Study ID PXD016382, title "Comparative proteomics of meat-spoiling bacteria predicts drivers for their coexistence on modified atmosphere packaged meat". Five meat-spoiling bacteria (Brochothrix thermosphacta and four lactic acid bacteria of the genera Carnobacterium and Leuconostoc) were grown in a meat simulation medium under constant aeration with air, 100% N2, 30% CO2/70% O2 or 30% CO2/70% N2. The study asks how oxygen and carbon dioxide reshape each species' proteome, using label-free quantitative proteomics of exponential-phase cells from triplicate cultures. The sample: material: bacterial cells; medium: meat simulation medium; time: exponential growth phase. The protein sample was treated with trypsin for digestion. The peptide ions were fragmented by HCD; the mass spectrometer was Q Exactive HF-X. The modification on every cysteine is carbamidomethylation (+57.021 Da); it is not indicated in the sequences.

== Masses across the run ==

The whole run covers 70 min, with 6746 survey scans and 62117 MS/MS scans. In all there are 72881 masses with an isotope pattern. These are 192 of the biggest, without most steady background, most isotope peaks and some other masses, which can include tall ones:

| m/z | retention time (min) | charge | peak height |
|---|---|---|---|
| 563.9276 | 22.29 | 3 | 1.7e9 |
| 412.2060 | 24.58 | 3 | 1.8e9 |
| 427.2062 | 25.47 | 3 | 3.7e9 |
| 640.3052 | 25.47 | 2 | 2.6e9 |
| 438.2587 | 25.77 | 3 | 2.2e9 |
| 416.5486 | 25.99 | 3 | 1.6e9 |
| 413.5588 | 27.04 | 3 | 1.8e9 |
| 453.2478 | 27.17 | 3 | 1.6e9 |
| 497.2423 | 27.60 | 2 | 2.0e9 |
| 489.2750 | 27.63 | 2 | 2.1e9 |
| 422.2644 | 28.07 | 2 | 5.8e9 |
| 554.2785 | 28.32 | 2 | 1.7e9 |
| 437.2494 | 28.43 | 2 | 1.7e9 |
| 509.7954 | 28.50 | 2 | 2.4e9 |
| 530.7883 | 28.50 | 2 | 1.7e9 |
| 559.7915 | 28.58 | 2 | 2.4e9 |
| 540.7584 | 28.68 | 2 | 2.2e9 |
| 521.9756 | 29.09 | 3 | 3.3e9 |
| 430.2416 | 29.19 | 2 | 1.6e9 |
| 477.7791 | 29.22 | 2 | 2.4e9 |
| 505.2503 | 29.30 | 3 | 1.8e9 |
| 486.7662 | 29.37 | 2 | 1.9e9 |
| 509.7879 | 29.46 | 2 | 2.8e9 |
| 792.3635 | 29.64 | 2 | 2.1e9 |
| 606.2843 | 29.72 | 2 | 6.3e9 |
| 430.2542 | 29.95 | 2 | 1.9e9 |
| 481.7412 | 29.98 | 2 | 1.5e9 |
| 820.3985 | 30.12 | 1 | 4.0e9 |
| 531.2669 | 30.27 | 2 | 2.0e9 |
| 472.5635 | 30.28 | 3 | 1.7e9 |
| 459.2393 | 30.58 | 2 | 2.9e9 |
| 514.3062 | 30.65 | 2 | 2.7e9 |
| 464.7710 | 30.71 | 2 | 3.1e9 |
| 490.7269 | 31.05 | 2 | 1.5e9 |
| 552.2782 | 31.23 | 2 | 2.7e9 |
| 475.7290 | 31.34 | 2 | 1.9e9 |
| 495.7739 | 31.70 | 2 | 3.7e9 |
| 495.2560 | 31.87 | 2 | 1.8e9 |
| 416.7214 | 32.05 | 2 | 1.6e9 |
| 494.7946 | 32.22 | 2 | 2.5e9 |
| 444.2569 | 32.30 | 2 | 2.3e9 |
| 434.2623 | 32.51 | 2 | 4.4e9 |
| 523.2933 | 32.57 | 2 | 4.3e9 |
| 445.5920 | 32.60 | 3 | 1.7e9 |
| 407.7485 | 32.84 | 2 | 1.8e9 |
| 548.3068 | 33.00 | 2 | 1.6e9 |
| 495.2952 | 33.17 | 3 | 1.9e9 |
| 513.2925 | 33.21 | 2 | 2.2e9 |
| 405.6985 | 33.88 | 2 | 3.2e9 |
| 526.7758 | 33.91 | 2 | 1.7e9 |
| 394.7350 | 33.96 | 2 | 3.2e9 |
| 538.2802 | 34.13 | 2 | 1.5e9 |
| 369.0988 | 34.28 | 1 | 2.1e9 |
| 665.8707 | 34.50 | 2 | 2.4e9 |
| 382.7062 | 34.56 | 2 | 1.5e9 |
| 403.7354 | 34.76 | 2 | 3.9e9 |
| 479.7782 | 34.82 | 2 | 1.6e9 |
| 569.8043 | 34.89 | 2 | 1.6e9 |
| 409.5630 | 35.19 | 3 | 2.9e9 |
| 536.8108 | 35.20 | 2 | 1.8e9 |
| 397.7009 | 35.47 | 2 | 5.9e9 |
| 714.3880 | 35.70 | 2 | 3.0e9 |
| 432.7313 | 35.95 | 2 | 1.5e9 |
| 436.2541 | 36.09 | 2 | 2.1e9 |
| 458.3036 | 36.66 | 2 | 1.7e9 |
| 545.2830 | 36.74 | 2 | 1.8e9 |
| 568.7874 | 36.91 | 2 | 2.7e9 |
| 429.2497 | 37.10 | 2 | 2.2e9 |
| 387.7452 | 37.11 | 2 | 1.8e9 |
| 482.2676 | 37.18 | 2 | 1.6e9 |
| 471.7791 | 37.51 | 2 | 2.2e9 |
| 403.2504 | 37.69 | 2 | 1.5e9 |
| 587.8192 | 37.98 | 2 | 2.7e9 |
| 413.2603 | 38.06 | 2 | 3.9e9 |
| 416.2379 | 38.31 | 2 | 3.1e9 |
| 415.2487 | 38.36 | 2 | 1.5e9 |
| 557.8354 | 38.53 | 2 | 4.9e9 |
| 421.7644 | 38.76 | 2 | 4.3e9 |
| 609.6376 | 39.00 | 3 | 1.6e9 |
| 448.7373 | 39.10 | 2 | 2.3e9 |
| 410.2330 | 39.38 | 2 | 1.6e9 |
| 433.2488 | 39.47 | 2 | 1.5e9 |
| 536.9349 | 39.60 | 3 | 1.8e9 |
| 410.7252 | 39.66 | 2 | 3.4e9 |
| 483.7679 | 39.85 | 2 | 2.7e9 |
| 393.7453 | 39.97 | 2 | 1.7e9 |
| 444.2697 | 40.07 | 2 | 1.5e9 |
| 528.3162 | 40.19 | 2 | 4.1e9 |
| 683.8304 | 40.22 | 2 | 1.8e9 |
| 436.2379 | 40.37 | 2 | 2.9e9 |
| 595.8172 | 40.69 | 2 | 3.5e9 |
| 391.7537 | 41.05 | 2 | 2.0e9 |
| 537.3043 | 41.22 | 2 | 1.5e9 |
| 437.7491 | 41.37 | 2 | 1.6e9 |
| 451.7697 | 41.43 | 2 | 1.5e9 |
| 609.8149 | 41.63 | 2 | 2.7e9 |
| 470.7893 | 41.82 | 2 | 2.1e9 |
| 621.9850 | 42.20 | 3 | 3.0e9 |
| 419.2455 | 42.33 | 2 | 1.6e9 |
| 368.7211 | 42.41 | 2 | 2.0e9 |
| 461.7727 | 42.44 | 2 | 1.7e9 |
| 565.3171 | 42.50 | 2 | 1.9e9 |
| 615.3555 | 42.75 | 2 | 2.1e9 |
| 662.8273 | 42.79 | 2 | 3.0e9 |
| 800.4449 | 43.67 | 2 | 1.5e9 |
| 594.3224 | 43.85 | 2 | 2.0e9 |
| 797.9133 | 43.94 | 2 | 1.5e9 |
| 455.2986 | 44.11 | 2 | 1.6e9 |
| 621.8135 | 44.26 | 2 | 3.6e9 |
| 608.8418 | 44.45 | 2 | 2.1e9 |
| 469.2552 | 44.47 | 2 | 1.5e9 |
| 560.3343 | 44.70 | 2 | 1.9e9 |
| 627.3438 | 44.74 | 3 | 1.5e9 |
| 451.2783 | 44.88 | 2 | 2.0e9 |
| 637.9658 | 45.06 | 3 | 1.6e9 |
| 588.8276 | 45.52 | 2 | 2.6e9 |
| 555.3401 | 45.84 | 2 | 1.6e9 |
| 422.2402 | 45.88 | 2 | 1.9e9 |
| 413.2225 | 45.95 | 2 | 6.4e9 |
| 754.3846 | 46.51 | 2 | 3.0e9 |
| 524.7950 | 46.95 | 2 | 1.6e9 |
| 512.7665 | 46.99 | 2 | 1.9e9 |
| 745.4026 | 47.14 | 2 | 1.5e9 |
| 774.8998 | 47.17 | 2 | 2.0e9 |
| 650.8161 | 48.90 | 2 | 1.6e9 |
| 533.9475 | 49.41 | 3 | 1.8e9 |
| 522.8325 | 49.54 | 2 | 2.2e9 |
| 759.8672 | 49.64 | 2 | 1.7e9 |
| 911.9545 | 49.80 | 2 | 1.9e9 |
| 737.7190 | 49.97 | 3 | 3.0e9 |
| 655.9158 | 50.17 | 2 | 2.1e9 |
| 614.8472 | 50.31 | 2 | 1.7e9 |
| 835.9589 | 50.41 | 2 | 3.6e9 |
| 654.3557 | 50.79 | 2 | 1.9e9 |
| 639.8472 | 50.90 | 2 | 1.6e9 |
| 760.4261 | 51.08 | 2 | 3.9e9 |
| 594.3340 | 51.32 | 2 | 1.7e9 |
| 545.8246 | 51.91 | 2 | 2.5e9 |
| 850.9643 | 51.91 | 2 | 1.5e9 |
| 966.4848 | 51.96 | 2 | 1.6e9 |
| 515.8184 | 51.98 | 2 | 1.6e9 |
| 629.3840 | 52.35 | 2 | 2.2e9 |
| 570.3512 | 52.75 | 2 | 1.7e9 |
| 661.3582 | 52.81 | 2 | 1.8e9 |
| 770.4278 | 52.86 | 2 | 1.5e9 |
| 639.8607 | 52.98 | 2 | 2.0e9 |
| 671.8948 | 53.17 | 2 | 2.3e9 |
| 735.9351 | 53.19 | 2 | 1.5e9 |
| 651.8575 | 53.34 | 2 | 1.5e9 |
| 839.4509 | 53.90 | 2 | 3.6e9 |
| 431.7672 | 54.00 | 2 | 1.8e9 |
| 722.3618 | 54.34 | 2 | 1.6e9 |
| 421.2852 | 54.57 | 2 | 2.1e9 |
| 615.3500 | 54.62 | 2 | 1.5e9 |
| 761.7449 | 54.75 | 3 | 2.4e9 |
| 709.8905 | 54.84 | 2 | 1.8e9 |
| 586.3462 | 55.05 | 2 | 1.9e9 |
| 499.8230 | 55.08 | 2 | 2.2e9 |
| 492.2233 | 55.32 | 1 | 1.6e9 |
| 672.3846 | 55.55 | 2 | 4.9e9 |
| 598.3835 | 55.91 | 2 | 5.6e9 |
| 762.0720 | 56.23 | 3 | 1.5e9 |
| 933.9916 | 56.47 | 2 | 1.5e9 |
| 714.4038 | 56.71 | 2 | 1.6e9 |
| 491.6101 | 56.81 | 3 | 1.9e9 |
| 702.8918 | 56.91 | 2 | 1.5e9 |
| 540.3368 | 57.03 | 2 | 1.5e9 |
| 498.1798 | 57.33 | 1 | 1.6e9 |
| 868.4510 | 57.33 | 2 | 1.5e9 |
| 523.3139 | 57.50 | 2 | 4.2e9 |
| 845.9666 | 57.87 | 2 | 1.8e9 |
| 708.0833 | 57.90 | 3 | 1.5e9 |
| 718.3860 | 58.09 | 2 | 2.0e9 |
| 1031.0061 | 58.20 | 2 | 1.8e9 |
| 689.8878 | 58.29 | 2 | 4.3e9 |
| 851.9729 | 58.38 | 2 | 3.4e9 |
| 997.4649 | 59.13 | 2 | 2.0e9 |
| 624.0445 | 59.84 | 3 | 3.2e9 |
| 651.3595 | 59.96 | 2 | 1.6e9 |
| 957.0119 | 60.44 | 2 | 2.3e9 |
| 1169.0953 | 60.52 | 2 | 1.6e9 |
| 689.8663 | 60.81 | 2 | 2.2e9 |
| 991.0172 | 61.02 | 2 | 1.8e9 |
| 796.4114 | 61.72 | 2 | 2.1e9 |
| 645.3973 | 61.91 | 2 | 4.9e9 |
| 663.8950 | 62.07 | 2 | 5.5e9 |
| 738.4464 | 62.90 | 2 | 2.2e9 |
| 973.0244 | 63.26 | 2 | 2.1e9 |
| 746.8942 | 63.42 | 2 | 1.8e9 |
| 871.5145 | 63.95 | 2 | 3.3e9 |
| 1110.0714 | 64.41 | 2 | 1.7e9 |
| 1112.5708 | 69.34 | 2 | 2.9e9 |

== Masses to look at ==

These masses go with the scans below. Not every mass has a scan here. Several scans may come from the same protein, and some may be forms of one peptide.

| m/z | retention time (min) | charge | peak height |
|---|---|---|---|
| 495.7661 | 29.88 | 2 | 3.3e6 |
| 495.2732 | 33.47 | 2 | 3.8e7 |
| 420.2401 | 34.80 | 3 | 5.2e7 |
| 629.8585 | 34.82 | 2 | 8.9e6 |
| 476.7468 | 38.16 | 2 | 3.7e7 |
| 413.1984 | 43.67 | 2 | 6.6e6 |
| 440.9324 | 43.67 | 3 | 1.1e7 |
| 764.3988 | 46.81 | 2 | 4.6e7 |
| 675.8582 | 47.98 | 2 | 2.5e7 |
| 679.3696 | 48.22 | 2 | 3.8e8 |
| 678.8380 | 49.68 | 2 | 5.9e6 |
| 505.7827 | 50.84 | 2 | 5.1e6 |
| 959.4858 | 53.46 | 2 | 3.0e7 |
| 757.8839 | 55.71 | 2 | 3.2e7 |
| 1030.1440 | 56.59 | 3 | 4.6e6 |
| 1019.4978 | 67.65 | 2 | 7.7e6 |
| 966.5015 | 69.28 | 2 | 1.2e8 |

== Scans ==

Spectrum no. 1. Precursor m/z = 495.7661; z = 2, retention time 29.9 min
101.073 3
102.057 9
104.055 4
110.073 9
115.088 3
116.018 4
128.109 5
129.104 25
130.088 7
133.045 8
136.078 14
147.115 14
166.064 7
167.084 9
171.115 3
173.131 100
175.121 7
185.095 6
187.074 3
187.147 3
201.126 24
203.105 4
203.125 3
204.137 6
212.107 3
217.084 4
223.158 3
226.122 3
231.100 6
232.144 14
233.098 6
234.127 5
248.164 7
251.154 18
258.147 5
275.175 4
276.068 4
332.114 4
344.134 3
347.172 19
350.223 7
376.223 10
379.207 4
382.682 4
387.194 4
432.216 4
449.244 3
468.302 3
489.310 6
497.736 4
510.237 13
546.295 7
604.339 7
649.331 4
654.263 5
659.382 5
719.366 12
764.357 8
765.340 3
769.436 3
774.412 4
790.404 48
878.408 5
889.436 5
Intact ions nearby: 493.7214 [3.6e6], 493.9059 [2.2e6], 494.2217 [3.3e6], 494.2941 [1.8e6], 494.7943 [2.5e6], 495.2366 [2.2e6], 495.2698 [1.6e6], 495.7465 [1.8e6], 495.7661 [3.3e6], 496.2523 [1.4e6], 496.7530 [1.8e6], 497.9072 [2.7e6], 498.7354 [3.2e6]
Putative IDs:
* SIAN[Deamidated]DITQK (99%)
Annotation: immonium Q at 101.07, y(1)-H2O at 129.10, y(1)-NH3 at 130.09, y(1) at 147.12, a(2) at 173.13, internal-AN[Deamidated] at 187.07, b(2) at 201.13, y(2)-NH3 at 258.15, y(2) at 275.18, y(3) at 376.22, b(4) at 387.19, y(4) at 489.31, y(5) at 604.34, y(6) at 719.37, y(7) at 790.40

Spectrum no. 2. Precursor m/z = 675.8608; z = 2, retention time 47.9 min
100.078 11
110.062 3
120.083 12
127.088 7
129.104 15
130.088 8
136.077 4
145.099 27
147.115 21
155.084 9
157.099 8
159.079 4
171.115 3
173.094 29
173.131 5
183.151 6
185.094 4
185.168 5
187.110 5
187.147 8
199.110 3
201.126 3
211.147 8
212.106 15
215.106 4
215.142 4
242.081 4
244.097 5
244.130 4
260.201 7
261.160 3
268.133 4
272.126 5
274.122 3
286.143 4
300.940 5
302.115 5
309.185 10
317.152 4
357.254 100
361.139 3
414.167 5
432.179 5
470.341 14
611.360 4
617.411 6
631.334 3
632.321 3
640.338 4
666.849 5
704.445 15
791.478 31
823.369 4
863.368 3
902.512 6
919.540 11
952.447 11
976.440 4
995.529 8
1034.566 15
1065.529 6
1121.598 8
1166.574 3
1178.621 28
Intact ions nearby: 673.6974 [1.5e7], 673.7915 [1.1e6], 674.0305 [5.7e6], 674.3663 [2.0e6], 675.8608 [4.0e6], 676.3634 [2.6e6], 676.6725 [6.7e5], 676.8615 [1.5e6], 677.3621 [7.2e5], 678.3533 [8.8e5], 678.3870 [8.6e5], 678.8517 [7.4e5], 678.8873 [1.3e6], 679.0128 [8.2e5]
Putative IDs:
* ATGSDQSSFLPLK (99%)
Annotation: immonium F at 120.08, y(1)-H2O at 129.10, y(1)-NH3 at 130.09, a(2) at 145.10, y(1) at 147.12, b(2)-H2O at 155.08, internal-TG at 159.08, b(2) at 173.09, internal-LP-CO at 183.15, internal-LP at 211.15, b(3)-H2O at 212.11, internal-DQ at 244.10, y(2) at 260.20, b(4) at 317.15, y(3) at 357.25, internal-TGSD at 361.14, b(5)-H2O at 414.17, b(5) at 432.18, y(4) at 470.34, y(5) at 617.41, y(12)-H2O++ at 631.33, y(12)++ at 640.34, p-H2O++ at 666.85, y(6) at 704.45, y(7) at 791.48, b(9)-H2O at 863.37, y(8)-NH3 at 902.51, y(8) at 919.54, y(9) at 1034.57, y(10) at 1121.60, y(11) at 1178.62

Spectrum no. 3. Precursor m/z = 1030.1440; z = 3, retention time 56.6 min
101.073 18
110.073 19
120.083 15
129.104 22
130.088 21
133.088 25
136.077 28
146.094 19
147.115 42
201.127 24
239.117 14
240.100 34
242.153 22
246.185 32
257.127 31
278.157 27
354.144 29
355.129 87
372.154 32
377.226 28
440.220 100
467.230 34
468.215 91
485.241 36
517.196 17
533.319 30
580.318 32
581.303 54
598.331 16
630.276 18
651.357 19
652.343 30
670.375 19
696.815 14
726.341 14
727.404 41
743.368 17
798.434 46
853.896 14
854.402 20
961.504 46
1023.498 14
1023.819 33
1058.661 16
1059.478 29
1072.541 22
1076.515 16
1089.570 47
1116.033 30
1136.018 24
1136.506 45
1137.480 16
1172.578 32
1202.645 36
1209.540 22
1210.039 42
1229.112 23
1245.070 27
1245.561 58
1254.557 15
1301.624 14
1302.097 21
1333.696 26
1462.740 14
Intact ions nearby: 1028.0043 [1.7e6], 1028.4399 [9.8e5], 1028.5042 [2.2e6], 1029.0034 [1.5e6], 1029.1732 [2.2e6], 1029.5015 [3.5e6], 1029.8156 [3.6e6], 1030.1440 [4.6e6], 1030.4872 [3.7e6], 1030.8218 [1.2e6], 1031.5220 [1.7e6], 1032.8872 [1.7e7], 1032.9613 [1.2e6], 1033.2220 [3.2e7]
Putative IDs:
* QQDIIAFGDEDN[Deamidated]DYEMIQYAGHGVVMK isolated at M+1 (90%)
Annotation: a(1) at 101.07, immonium H at 110.07, immonium F at 120.08, y(1)-H2O at 129.10, y(1)-NH3 at 130.09, immonium Y at 136.08, y(1) at 147.12, b(2)-H2O at 239.12, b(2)-NH3 at 240.10, internal-IQ at 242.15, b(2) at 257.13, y(2) at 278.16, b(3)-H2O at 354.14, b(3)-NH3 at 355.13, b(3) at 372.15, y(3) at 377.23, b(4)-H2O at 467.23, b(4)-NH3 at 468.22, b(4) at 485.24, y(5) at 533.32, b(5)-H2O at 580.32, b(5)-NH3 at 581.30, b(5) at 598.33, b(6)-H2O at 651.36, b(6)-NH3 at 652.34, y(6) at 670.38, y(7) at 727.40, y(8) at 798.43, y(9) at 961.50, p-H2O+++ at 1023.82, y(10)-NH3 at 1072.54, y(10) at 1089.57, y(20)++ at 1136.51, y(11) at 1202.65, y(21)++ at 1210.04, y(22)++ at 1245.56, y(23)++ at 1302.10, y(12) at 1333.70, y(13) at 1462.74

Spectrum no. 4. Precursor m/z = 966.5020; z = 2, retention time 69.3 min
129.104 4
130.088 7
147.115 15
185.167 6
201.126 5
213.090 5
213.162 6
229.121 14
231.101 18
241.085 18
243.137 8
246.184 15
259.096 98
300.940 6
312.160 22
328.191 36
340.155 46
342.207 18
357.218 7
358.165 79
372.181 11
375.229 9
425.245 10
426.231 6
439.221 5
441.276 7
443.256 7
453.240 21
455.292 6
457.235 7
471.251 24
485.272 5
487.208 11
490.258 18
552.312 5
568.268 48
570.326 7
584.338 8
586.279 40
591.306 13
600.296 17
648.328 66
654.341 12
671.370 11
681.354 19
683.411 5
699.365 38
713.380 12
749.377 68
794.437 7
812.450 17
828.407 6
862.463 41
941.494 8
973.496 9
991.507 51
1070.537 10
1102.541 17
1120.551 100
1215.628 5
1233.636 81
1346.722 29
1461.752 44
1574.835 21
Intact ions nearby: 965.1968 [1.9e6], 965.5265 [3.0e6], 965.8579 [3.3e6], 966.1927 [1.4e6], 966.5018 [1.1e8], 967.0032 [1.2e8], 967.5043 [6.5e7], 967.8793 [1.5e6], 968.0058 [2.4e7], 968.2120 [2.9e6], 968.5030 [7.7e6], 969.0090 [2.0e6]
Putative IDs:
* EEVLDLLEELTGTDEVK (99%)
Annotation: y(1)-H2O at 129.10, y(1)-NH3 at 130.09, y(1) at 147.12, internal-VL-CO at 185.17, internal-EV-CO at 201.13, internal-VL at 213.16, internal-EV at 229.12, a(2) at 231.10, b(2)-H2O at 241.09, internal-LE at 243.14, y(2) at 246.18, b(2) at 259.10, internal-VLD at 328.19, b(3)-H2O at 340.16, internal-EVL at 342.21, y(3)-H2O at 357.22, b(3) at 358.17, internal-LEE at 372.18, y(3) at 375.23, internal-VLDL at 441.28, a(4) at 443.26, b(4)-H2O at 453.24, internal-LDLL at 455.29, internal-EVLD at 457.24, b(4) at 471.25, y(4) at 490.26, b(5)-H2O at 568.27, b(5) at 586.28, y(5) at 591.31, y(6) at 648.33, a(6) at 671.37, b(6)-H2O at 681.35, b(6) at 699.37, y(7) at 749.38, b(7)-H2O at 794.44, b(7) at 812.45, y(8) at 862.46, b(8) at 941.49, y(9)-H2O at 973.50, y(9) at 991.51, b(9) at 1070.54, y(10)-H2O at 1102.54, y(10) at 1120.55, y(11)-H2O at 1215.63, y(11) at 1233.64, y(12) at 1346.72, y(13) at 1461.75, y(14) at 1574.84

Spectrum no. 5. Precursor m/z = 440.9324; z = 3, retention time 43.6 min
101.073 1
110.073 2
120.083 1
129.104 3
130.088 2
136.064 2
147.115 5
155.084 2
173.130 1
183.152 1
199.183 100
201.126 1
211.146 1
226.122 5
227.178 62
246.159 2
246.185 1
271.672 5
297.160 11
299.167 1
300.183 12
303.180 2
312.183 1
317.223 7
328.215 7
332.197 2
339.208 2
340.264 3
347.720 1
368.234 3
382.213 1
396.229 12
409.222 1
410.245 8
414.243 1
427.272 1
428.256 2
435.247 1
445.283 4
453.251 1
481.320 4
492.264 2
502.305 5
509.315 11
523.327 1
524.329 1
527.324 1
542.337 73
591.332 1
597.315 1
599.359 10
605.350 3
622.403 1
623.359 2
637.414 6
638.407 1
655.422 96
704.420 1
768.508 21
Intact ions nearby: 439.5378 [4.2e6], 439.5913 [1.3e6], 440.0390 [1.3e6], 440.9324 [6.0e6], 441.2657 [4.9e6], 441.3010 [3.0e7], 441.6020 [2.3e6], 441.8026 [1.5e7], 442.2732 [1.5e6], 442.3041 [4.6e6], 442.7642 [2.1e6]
Putative IDs:
* LGTHLTVPGINAK (90%)
Annotation: immonium H at 110.07, y(1)-H2O at 129.10, y(1)-NH3 at 130.09, y(1) at 147.12, y(2)-NH3 at 201.13, y(6)++ at 300.18, b(6)-H2O++ at 303.18, b(6)++ at 312.18, y(3) at 332.20, b(4) at 409.22, b(8)++ at 410.25, y(4)-H2O at 427.27, y(4)-NH3 at 428.26, y(4) at 445.28, y(5) at 502.31, y(6) at 599.36, b(6)-H2O at 605.35, b(6) at 623.36, b(7)-H2O at 704.42
Probable co-eluting peptide: IILPQAVK (2+), giving b(2) at 227.18, y(2) at 246.19, y(3) at 317.22, b(3) at 340.26, y(5) at 542.34, y(6) at 655.42, y(7) at 768.51

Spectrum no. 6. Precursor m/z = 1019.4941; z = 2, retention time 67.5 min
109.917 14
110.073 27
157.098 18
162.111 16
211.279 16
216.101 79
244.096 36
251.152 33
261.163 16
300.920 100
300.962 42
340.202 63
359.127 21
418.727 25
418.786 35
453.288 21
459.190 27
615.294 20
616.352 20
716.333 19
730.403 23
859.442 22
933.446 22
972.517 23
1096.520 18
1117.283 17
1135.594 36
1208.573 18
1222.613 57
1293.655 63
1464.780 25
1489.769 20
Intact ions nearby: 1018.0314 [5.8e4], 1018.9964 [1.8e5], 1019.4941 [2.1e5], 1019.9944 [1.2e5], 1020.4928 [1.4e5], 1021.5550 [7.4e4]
Putative IDs:
* TNNEDGLASYLENYLHLA isolated at M+1 (98%)
Annotation: immonium H at 110.07, b(2) at 216.10, internal-NE at 244.10, internal-LH at 251.15, y(3) at 340.20, y(4) at 453.29, b(4) at 459.19, y(5) at 616.35, y(6) at 730.40, y(7) at 859.44, y(8) at 972.52, y(9) at 1135.59, y(10) at 1222.61, y(11) at 1293.66

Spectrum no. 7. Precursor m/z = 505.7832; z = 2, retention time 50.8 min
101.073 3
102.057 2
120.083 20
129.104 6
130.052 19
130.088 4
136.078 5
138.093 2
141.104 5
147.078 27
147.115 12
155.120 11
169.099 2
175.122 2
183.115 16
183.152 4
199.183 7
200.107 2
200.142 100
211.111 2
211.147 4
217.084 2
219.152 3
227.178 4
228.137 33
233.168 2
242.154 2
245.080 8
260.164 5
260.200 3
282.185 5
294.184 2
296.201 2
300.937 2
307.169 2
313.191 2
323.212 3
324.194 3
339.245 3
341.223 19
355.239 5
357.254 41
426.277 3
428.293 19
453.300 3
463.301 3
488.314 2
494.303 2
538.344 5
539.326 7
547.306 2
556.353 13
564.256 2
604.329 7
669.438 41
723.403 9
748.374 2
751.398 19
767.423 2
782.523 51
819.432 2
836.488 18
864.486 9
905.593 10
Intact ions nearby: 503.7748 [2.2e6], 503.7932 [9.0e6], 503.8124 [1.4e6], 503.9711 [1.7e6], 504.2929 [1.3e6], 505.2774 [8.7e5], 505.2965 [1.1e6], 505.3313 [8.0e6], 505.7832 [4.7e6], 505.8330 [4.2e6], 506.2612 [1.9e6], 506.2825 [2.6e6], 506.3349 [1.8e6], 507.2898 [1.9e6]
Putative IDs:
* RNYLGFIQ (60%)
Annotation: immonium Q at 101.07, immonium F at 120.08, y(1)-NH3 at 130.05, immonium Y at 136.08, y(1) at 147.08, y(2)-H2O at 242.15, y(2) at 260.16, b(4) at 547.31, b(5) at 604.33, a(6) at 723.40, b(6) at 751.40, a(7) at 836.49, b(7) at 864.49
Probable co-eluting peptide: NLLLQAPLK (2+), giving y(1) at 147.12, b(2) at 228.14, y(2) at 260.20, b(3) at 341.22, y(3) at 357.25, y(4) at 428.29, y(5) at 556.35, y(6) at 669.44, y(7) at 782.52

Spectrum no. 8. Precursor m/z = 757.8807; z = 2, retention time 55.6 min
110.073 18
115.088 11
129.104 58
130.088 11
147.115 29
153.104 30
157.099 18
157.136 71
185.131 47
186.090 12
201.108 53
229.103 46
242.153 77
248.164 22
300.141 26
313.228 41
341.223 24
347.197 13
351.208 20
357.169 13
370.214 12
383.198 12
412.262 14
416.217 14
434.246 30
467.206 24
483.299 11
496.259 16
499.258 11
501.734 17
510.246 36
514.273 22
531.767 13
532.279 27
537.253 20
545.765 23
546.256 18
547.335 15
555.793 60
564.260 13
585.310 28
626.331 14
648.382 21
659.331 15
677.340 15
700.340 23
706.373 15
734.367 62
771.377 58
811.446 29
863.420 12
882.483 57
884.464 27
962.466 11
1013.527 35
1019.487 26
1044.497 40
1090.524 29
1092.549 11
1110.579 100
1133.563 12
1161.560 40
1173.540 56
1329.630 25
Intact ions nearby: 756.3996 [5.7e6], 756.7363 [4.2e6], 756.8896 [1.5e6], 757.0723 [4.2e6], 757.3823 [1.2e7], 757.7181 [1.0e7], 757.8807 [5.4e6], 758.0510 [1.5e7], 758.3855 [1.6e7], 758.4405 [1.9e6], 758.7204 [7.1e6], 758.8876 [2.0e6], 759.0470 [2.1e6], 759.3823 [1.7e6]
Putative IDs:
* ALGVECIADAYGFK isolated at M+1 (99%)
Annotation: y(1)-H2O at 129.10, y(1)-NH3 at 130.09, y(1) at 147.12, a(2) at 157.14, b(2) at 185.13, b(3) at 242.15, a(4) at 313.23, b(4) at 341.22, y(3) at 351.21, y(4)-H2O at 496.26, y(4) at 514.27, y(5) at 585.31, y(6) at 700.34, y(7) at 771.38, y(8) at 884.46, y(9) at 1044.50, y(10) at 1173.54, y(12) at 1329.63

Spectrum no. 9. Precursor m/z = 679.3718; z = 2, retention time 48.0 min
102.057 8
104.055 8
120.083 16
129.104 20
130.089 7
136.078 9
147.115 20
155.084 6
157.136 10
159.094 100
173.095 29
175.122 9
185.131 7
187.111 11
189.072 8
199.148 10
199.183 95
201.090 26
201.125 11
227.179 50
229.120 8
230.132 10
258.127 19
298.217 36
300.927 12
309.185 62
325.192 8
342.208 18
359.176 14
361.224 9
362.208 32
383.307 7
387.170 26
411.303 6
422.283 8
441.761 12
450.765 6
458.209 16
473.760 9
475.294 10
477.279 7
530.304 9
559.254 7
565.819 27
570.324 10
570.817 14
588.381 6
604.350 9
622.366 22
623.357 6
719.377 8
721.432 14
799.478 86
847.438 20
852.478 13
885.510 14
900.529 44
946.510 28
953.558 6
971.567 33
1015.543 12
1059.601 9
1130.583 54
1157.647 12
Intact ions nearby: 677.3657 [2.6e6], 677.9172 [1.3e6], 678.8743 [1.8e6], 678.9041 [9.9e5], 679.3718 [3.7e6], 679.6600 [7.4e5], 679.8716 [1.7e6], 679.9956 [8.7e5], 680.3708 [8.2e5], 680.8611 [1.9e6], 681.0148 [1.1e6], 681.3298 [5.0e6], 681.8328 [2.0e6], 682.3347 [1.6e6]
Putative IDs:
* AEWATPNLISQK (99%)
Annotation: immonium E at 102.06, y(1)-H2O at 129.10, y(1)-NH3 at 130.09, y(1) at 147.12, immonium W at 159.09, a(2) at 173.10, internal-LI-CO at 199.18, b(2) at 201.09, internal-IS at 201.13, internal-LI at 227.18, internal-WA-CO at 230.13, internal-WA at 258.13, internal-PNL at 325.19, a(3) at 359.18, y(3) at 362.21, b(3) at 387.17, y(8)-H2O++ at 441.76, y(8)++ at 450.77, b(4) at 458.21, y(4) at 475.29, y(9)-H2O++ at 477.28, b(5) at 559.25, y(10)-H2O++ at 570.32, y(10)-NH3++ at 570.82, y(5) at 588.38, y(7) at 799.48, y(8) at 900.53, y(9)-H2O at 953.56, y(9) at 971.57, y(10) at 1157.65

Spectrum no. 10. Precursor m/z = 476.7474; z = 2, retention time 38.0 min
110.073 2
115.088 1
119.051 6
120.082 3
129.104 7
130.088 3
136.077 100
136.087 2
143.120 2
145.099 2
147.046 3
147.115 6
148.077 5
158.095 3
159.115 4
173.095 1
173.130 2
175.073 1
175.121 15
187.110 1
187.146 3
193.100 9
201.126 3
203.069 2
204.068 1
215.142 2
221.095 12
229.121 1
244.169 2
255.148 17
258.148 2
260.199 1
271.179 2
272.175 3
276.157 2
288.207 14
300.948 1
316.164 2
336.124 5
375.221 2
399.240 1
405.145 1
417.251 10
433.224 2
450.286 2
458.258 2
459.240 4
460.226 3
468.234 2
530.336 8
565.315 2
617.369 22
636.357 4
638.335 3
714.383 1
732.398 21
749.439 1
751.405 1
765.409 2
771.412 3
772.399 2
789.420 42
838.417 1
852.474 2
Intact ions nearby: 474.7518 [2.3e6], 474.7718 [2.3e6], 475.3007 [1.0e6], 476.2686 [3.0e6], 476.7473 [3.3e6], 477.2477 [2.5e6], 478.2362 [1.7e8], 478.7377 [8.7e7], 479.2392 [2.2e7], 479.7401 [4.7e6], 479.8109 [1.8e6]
Putative IDs:
* YGDSIEIR (99%)
Annotation: immonium Y at 136.08, y(1)-NH3 at 158.10, internal-SI-CO at 173.13, internal-DS-CO at 175.07, y(1) at 175.12, a(2) at 193.10, internal-SI at 201.13, internal-DS at 203.07, b(2) at 221.10, y(2)-NH3 at 271.18, y(2) at 288.21, b(3) at 336.12, y(3)-H2O at 399.24, b(4)-H2O at 405.15, y(3) at 417.25, p-NH3++ at 468.23, y(4) at 530.34, y(5) at 617.37, y(6)-H2O at 714.38, y(6) at 732.40, y(7)-H2O at 771.41, y(7)-NH3 at 772.40, y(7) at 789.42

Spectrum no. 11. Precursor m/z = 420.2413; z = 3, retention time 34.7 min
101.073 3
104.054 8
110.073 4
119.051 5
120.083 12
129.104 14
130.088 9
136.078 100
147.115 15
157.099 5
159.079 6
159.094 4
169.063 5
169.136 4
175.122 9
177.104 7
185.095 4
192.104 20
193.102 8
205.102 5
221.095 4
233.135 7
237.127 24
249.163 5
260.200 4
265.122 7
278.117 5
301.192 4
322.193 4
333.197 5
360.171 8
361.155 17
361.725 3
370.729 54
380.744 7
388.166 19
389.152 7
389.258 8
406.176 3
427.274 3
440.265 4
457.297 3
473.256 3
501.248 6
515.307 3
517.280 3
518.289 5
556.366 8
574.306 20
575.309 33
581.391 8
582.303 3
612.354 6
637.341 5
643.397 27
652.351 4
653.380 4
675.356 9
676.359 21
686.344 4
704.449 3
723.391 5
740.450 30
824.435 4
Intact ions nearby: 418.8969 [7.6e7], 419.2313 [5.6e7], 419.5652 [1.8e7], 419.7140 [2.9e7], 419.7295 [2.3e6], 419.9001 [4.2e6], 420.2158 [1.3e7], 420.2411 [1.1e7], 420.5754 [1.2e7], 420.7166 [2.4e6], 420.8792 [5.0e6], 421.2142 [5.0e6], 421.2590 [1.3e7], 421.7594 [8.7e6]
Putative IDs:
* QGGYIPSVRPGK (99%)
Annotation: a(1) at 101.07, y(1)-H2O at 129.10, y(1)-NH3 at 130.09, immonium Y at 136.08, y(1) at 147.12, internal-PS-CO at 157.10, b(2)-NH3 at 169.06, internal-PS at 185.10, internal-GY at 221.10, internal-GGY at 278.12, y(3) at 301.19, y(7)-H2O++ at 361.73, y(7)++ at 370.73, b(4)-H2O at 388.17, b(4)-NH3 at 389.15, b(4) at 406.18, y(8)++ at 427.27, y(4)-NH3 at 440.27, y(4) at 457.30, b(5)-H2O at 501.25, y(5) at 556.37, y(6) at 643.40, y(7) at 740.45

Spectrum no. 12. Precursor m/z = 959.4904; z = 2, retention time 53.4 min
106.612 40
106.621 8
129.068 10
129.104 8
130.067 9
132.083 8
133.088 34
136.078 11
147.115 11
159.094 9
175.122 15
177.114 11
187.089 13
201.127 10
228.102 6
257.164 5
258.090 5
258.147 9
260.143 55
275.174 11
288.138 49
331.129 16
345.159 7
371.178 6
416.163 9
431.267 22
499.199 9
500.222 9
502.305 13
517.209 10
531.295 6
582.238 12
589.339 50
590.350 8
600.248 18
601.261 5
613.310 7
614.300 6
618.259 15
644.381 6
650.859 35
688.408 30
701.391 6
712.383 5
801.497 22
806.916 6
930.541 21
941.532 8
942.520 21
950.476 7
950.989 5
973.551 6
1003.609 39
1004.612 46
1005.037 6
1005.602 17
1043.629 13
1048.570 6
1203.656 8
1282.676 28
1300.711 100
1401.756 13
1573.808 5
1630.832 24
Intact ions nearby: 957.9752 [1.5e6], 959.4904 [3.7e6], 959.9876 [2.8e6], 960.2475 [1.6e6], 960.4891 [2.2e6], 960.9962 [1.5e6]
Putative IDs:
* TWGGDTPCLEIVSAGVQK (99%)
Annotation: internal-AG at 129.07, y(1)-H2O at 129.10, y(1) at 147.12, immonium W at 159.09, y(2)-H2O at 257.16, y(2)-NH3 at 258.15, a(2) at 260.14, y(2) at 275.17, b(2) at 288.14, internal-GGDT at 331.13, b(3) at 345.16, internal-PCL at 371.18, internal-WGGD at 416.16, y(4) at 431.27, b(5)-H2O at 499.20, internal-PCLE at 500.22, y(5) at 502.31, b(5) at 517.21, y(6) at 589.34, b(6)-H2O at 600.25, internal-PCLEI at 613.31, b(6) at 618.26, y(12)++ at 650.86, y(7) at 688.41, internal-PCLEIV at 712.38, y(8) at 801.50, y(16)-H2O++ at 806.92, y(9) at 930.54, p-H2O++ at 950.48, y(10) at 1043.63, y(11) at 1203.66, y(12) at 1300.71, y(13) at 1401.76, y(15) at 1573.81, y(16) at 1630.83

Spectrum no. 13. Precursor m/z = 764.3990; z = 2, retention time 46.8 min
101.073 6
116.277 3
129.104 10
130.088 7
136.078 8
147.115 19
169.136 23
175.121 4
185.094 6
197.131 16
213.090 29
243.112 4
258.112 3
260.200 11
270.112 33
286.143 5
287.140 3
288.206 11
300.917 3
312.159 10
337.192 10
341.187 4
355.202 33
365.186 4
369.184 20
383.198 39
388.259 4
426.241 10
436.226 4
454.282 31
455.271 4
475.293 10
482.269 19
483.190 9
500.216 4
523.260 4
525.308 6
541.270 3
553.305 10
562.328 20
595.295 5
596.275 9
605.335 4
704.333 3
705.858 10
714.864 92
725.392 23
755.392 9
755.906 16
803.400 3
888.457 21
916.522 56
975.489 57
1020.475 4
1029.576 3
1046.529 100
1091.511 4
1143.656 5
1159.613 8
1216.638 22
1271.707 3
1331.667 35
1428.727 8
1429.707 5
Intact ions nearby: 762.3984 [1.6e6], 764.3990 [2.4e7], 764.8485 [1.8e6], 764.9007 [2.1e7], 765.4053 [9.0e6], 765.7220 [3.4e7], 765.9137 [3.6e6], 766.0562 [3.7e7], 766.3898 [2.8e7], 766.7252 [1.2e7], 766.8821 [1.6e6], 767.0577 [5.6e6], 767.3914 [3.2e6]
Putative IDs:
* VPDGIASYYSSQIK (99%)
Annotation: immonium Q at 101.07, y(1)-H2O at 129.10, y(1)-NH3 at 130.09, immonium Y at 136.08, y(1) at 147.12, a(2) at 169.14, internal-PD-CO at 185.09, b(2) at 197.13, internal-PD at 213.09, y(2) at 260.20, internal-PDG at 270.11, internal-DGI at 286.14, b(3) at 312.16, a(4) at 341.19, b(4) at 369.18, internal-PDGI at 383.20, y(3) at 388.26, y(4) at 475.29, b(5) at 482.27, a(6) at 525.31, internal-PDGIAS at 541.27, b(6) at 553.31, y(5) at 562.33, y(13)-H2O++ at 705.86, y(13)++ at 714.86, y(6) at 725.39, p-H2O++ at 755.39, b(8) at 803.40, y(7) at 888.46, y(8) at 975.49, y(9) at 1046.53, y(10) at 1159.61, y(11) at 1216.64, y(12) at 1331.67, y(13) at 1428.73
Probable co-eluting peptide: QEQNIPTITTDLR (2+), giving y(1) at 175.12, b(2) at 258.11, y(2) at 288.21, b(4) at 500.22, y(5) at 605.34, y(8) at 916.52, y(10) at 1143.66, y(11) at 1271.71

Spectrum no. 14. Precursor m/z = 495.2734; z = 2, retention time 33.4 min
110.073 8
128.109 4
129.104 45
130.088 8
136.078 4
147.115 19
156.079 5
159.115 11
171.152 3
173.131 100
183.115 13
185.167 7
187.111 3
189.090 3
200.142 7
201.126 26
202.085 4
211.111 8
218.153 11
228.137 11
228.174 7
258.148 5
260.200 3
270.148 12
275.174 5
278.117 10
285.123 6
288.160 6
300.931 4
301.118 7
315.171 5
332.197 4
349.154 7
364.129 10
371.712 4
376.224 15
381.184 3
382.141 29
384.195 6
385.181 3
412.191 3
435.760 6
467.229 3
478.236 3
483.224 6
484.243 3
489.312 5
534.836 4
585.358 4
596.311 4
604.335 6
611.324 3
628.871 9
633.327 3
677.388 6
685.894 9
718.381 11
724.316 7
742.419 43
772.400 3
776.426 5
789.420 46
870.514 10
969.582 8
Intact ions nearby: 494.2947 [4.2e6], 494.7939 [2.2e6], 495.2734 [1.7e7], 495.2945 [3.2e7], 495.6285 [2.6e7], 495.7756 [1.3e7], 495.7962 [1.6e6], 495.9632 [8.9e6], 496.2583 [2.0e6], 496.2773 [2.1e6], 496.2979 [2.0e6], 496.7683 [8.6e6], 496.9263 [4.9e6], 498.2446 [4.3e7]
Compared with scan 1, the neutral mass is about 0.99 Da lighter. Recurring here: that scan's b(2), y(1), y(2), y(3), y(4) and y(5). Shifted by that mass: scan 1's y(6) to 718.38, y(7) to 789.42.
Putative IDs:
* SIANDITQK (99%)
Annotation: y(1)-H2O at 129.10, y(1)-NH3 at 130.09, y(1) at 147.12, a(2) at 173.13, b(2)-H2O at 183.12, b(2) at 201.13, y(2)-NH3 at 258.15, y(2) at 275.17, internal-AND at 301.12, y(3) at 376.22, b(5)-H2O at 483.22, y(4) at 489.31, b(6)-H2O at 596.31, y(5) at 604.34, y(6) at 718.38, y(7)-NH3 at 772.40, y(7) at 789.42
Probable co-eluting peptide: LNSTVVKPANEAIK (3+), giving b(2) at 228.14, y(2) at 260.20, b(3) at 315.17, y(7) at 742.42, y(8) at 870.51, y(9) at 969.58

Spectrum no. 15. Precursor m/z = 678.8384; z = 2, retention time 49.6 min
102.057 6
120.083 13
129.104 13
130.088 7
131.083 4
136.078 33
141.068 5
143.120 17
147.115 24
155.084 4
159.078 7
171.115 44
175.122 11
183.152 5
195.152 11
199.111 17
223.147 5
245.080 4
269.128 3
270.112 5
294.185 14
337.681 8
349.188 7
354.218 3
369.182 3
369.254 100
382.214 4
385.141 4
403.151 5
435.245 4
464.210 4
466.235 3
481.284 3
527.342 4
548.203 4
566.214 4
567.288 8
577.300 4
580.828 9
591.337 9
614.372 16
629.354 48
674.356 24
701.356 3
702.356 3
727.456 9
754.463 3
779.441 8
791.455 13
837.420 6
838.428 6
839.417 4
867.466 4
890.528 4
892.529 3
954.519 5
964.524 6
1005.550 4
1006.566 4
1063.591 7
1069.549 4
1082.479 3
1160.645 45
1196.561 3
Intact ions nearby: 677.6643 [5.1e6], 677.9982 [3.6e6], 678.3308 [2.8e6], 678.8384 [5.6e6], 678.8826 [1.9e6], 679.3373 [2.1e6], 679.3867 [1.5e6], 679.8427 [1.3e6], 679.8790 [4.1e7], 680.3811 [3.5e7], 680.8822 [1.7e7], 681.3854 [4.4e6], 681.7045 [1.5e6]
Putative IDs:
* GTEDYISGVLM[Oxidation]R (99%)
Annotation: immonium E at 102.06, a(2) at 131.08, immonium Y at 136.08, b(2)-H2O at 141.07, b(2) at 159.08, y(1) at 175.12, b(3)-H2O at 270.11, b(4)-H2O at 385.14, b(4) at 403.15, y(3) at 435.25, b(5)-H2O at 548.20, b(5) at 566.21, y(5) at 591.34, y(6)-CH4SO at 614.37, y(7)-CH4SO at 727.46, y(7) at 791.46, y(8) at 954.52, y(9)-CH4SO at 1005.55, y(9) at 1069.55
Probable co-eluting peptide: KMNPMVYCGLYPIDSSR (3+), giving y(3) at 349.19, y(5) at 577.30, y(6) at 674.36, b(6) at 701.36, y(7) at 837.42

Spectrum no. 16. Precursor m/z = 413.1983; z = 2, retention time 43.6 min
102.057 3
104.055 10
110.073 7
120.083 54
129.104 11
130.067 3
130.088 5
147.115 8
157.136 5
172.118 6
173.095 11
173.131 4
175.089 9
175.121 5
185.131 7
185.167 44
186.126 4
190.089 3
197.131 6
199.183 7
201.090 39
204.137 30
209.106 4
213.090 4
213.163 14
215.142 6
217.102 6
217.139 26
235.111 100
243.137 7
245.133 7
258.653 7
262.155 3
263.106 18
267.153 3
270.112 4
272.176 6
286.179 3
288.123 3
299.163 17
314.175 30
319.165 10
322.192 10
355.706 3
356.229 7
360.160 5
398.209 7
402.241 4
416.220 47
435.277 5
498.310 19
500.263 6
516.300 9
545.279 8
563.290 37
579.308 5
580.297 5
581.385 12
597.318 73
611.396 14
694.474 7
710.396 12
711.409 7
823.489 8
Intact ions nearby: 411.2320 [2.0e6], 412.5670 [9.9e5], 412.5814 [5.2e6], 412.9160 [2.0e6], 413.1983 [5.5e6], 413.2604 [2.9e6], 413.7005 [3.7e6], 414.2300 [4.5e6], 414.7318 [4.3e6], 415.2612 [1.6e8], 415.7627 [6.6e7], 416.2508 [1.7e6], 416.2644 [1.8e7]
Putative IDs:
* DFFPDGK (99%)
Annotation: immonium F at 120.08, y(1)-H2O at 129.10, y(1)-NH3 at 130.09, y(1) at 147.12, y(2)-H2O at 186.13, y(2) at 204.14, a(2) at 235.11, b(2) at 263.11, internal-PDG at 270.11, y(3) at 319.17, internal-FPD at 360.16, y(4)-H2O at 398.21, y(4) at 416.22, y(5)-H2O at 545.28, y(5) at 563.29

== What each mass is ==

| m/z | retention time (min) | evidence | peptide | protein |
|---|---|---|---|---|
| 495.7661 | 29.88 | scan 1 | SIAN[Deamidated]DITQK | Haloacid dehalogenase (A0A7Z8G4B0) |
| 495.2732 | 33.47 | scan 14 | SIANDITQK | Haloacid dehalogenase (A0A7Z8G4B0) |
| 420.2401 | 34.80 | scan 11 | QGGYIPSVRPGK | secY |
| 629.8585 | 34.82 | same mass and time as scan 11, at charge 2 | QGGYIPSVRPGK | secY |
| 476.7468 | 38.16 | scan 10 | YGDSIEIR | Haloacid dehalogenase (A0A7Z8G4B0) |
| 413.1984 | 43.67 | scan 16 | DFFPDGK | Haloacid dehalogenase (A0A7Z8G4B0) |
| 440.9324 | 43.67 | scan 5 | LGTHLTVPGINAK | secY |
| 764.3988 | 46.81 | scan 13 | VPDGIASYYSSQIK | secY |
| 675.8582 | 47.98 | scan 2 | ATGSDQSSFLPLK | secY |
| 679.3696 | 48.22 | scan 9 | AEWATPNLISQK | dltC |
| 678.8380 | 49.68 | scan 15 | GTEDYISGVLM[Oxidation]R | secY |
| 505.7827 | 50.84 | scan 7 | RNYLGFIQ (uncertain) | secY, if the peptide is right |
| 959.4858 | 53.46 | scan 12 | TWGGDTPCLEIVSAGVQK | Haloacid dehalogenase (A0A7Z8G4B0) |
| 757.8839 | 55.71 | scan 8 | ALGVECIADAYGFK isolated at M+1 | Haloacid dehalogenase (A0A7Z8G4B0) |
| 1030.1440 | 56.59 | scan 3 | QQDIIAFGDEDN[Deamidated]DYEMIQYAGHGVVMK isolated at M+1 | Haloacid dehalogenase (A0A7Z8G4B0) |
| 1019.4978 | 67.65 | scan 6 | TNNEDGLASYLENYLHLA isolated at M+1 | Haloacid dehalogenase (A0A7Z8G4B0) |
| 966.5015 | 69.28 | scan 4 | EEVLDLLEELTGTDEVK | dltC |

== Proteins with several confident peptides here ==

- Scans 1, 3, 6, 8, 10, 12, 14 and 16: 7 peptides of Haloacid dehalogenase (CKN69_10680, A0A7Z8G4B0). These scans cover residues 126-132, 170-236 and 244-270 of its 270 residues.
- Scans 2, 5, 11, 13 and 15: 5 peptides of Protein translocase subunit SecY (secY, A0A2R7ZTZ3). These scans cover residues 30-42, 191-204, 249-261 and 343-366 of its 430 residues. Scan 7 may belong here too.
- Scans 4 and 9: 2 peptides of D-alanyl carrier protein (dltC, A0AAW8RFU2). These scans cover residues 5-21 and 62-73 of its 78 residues.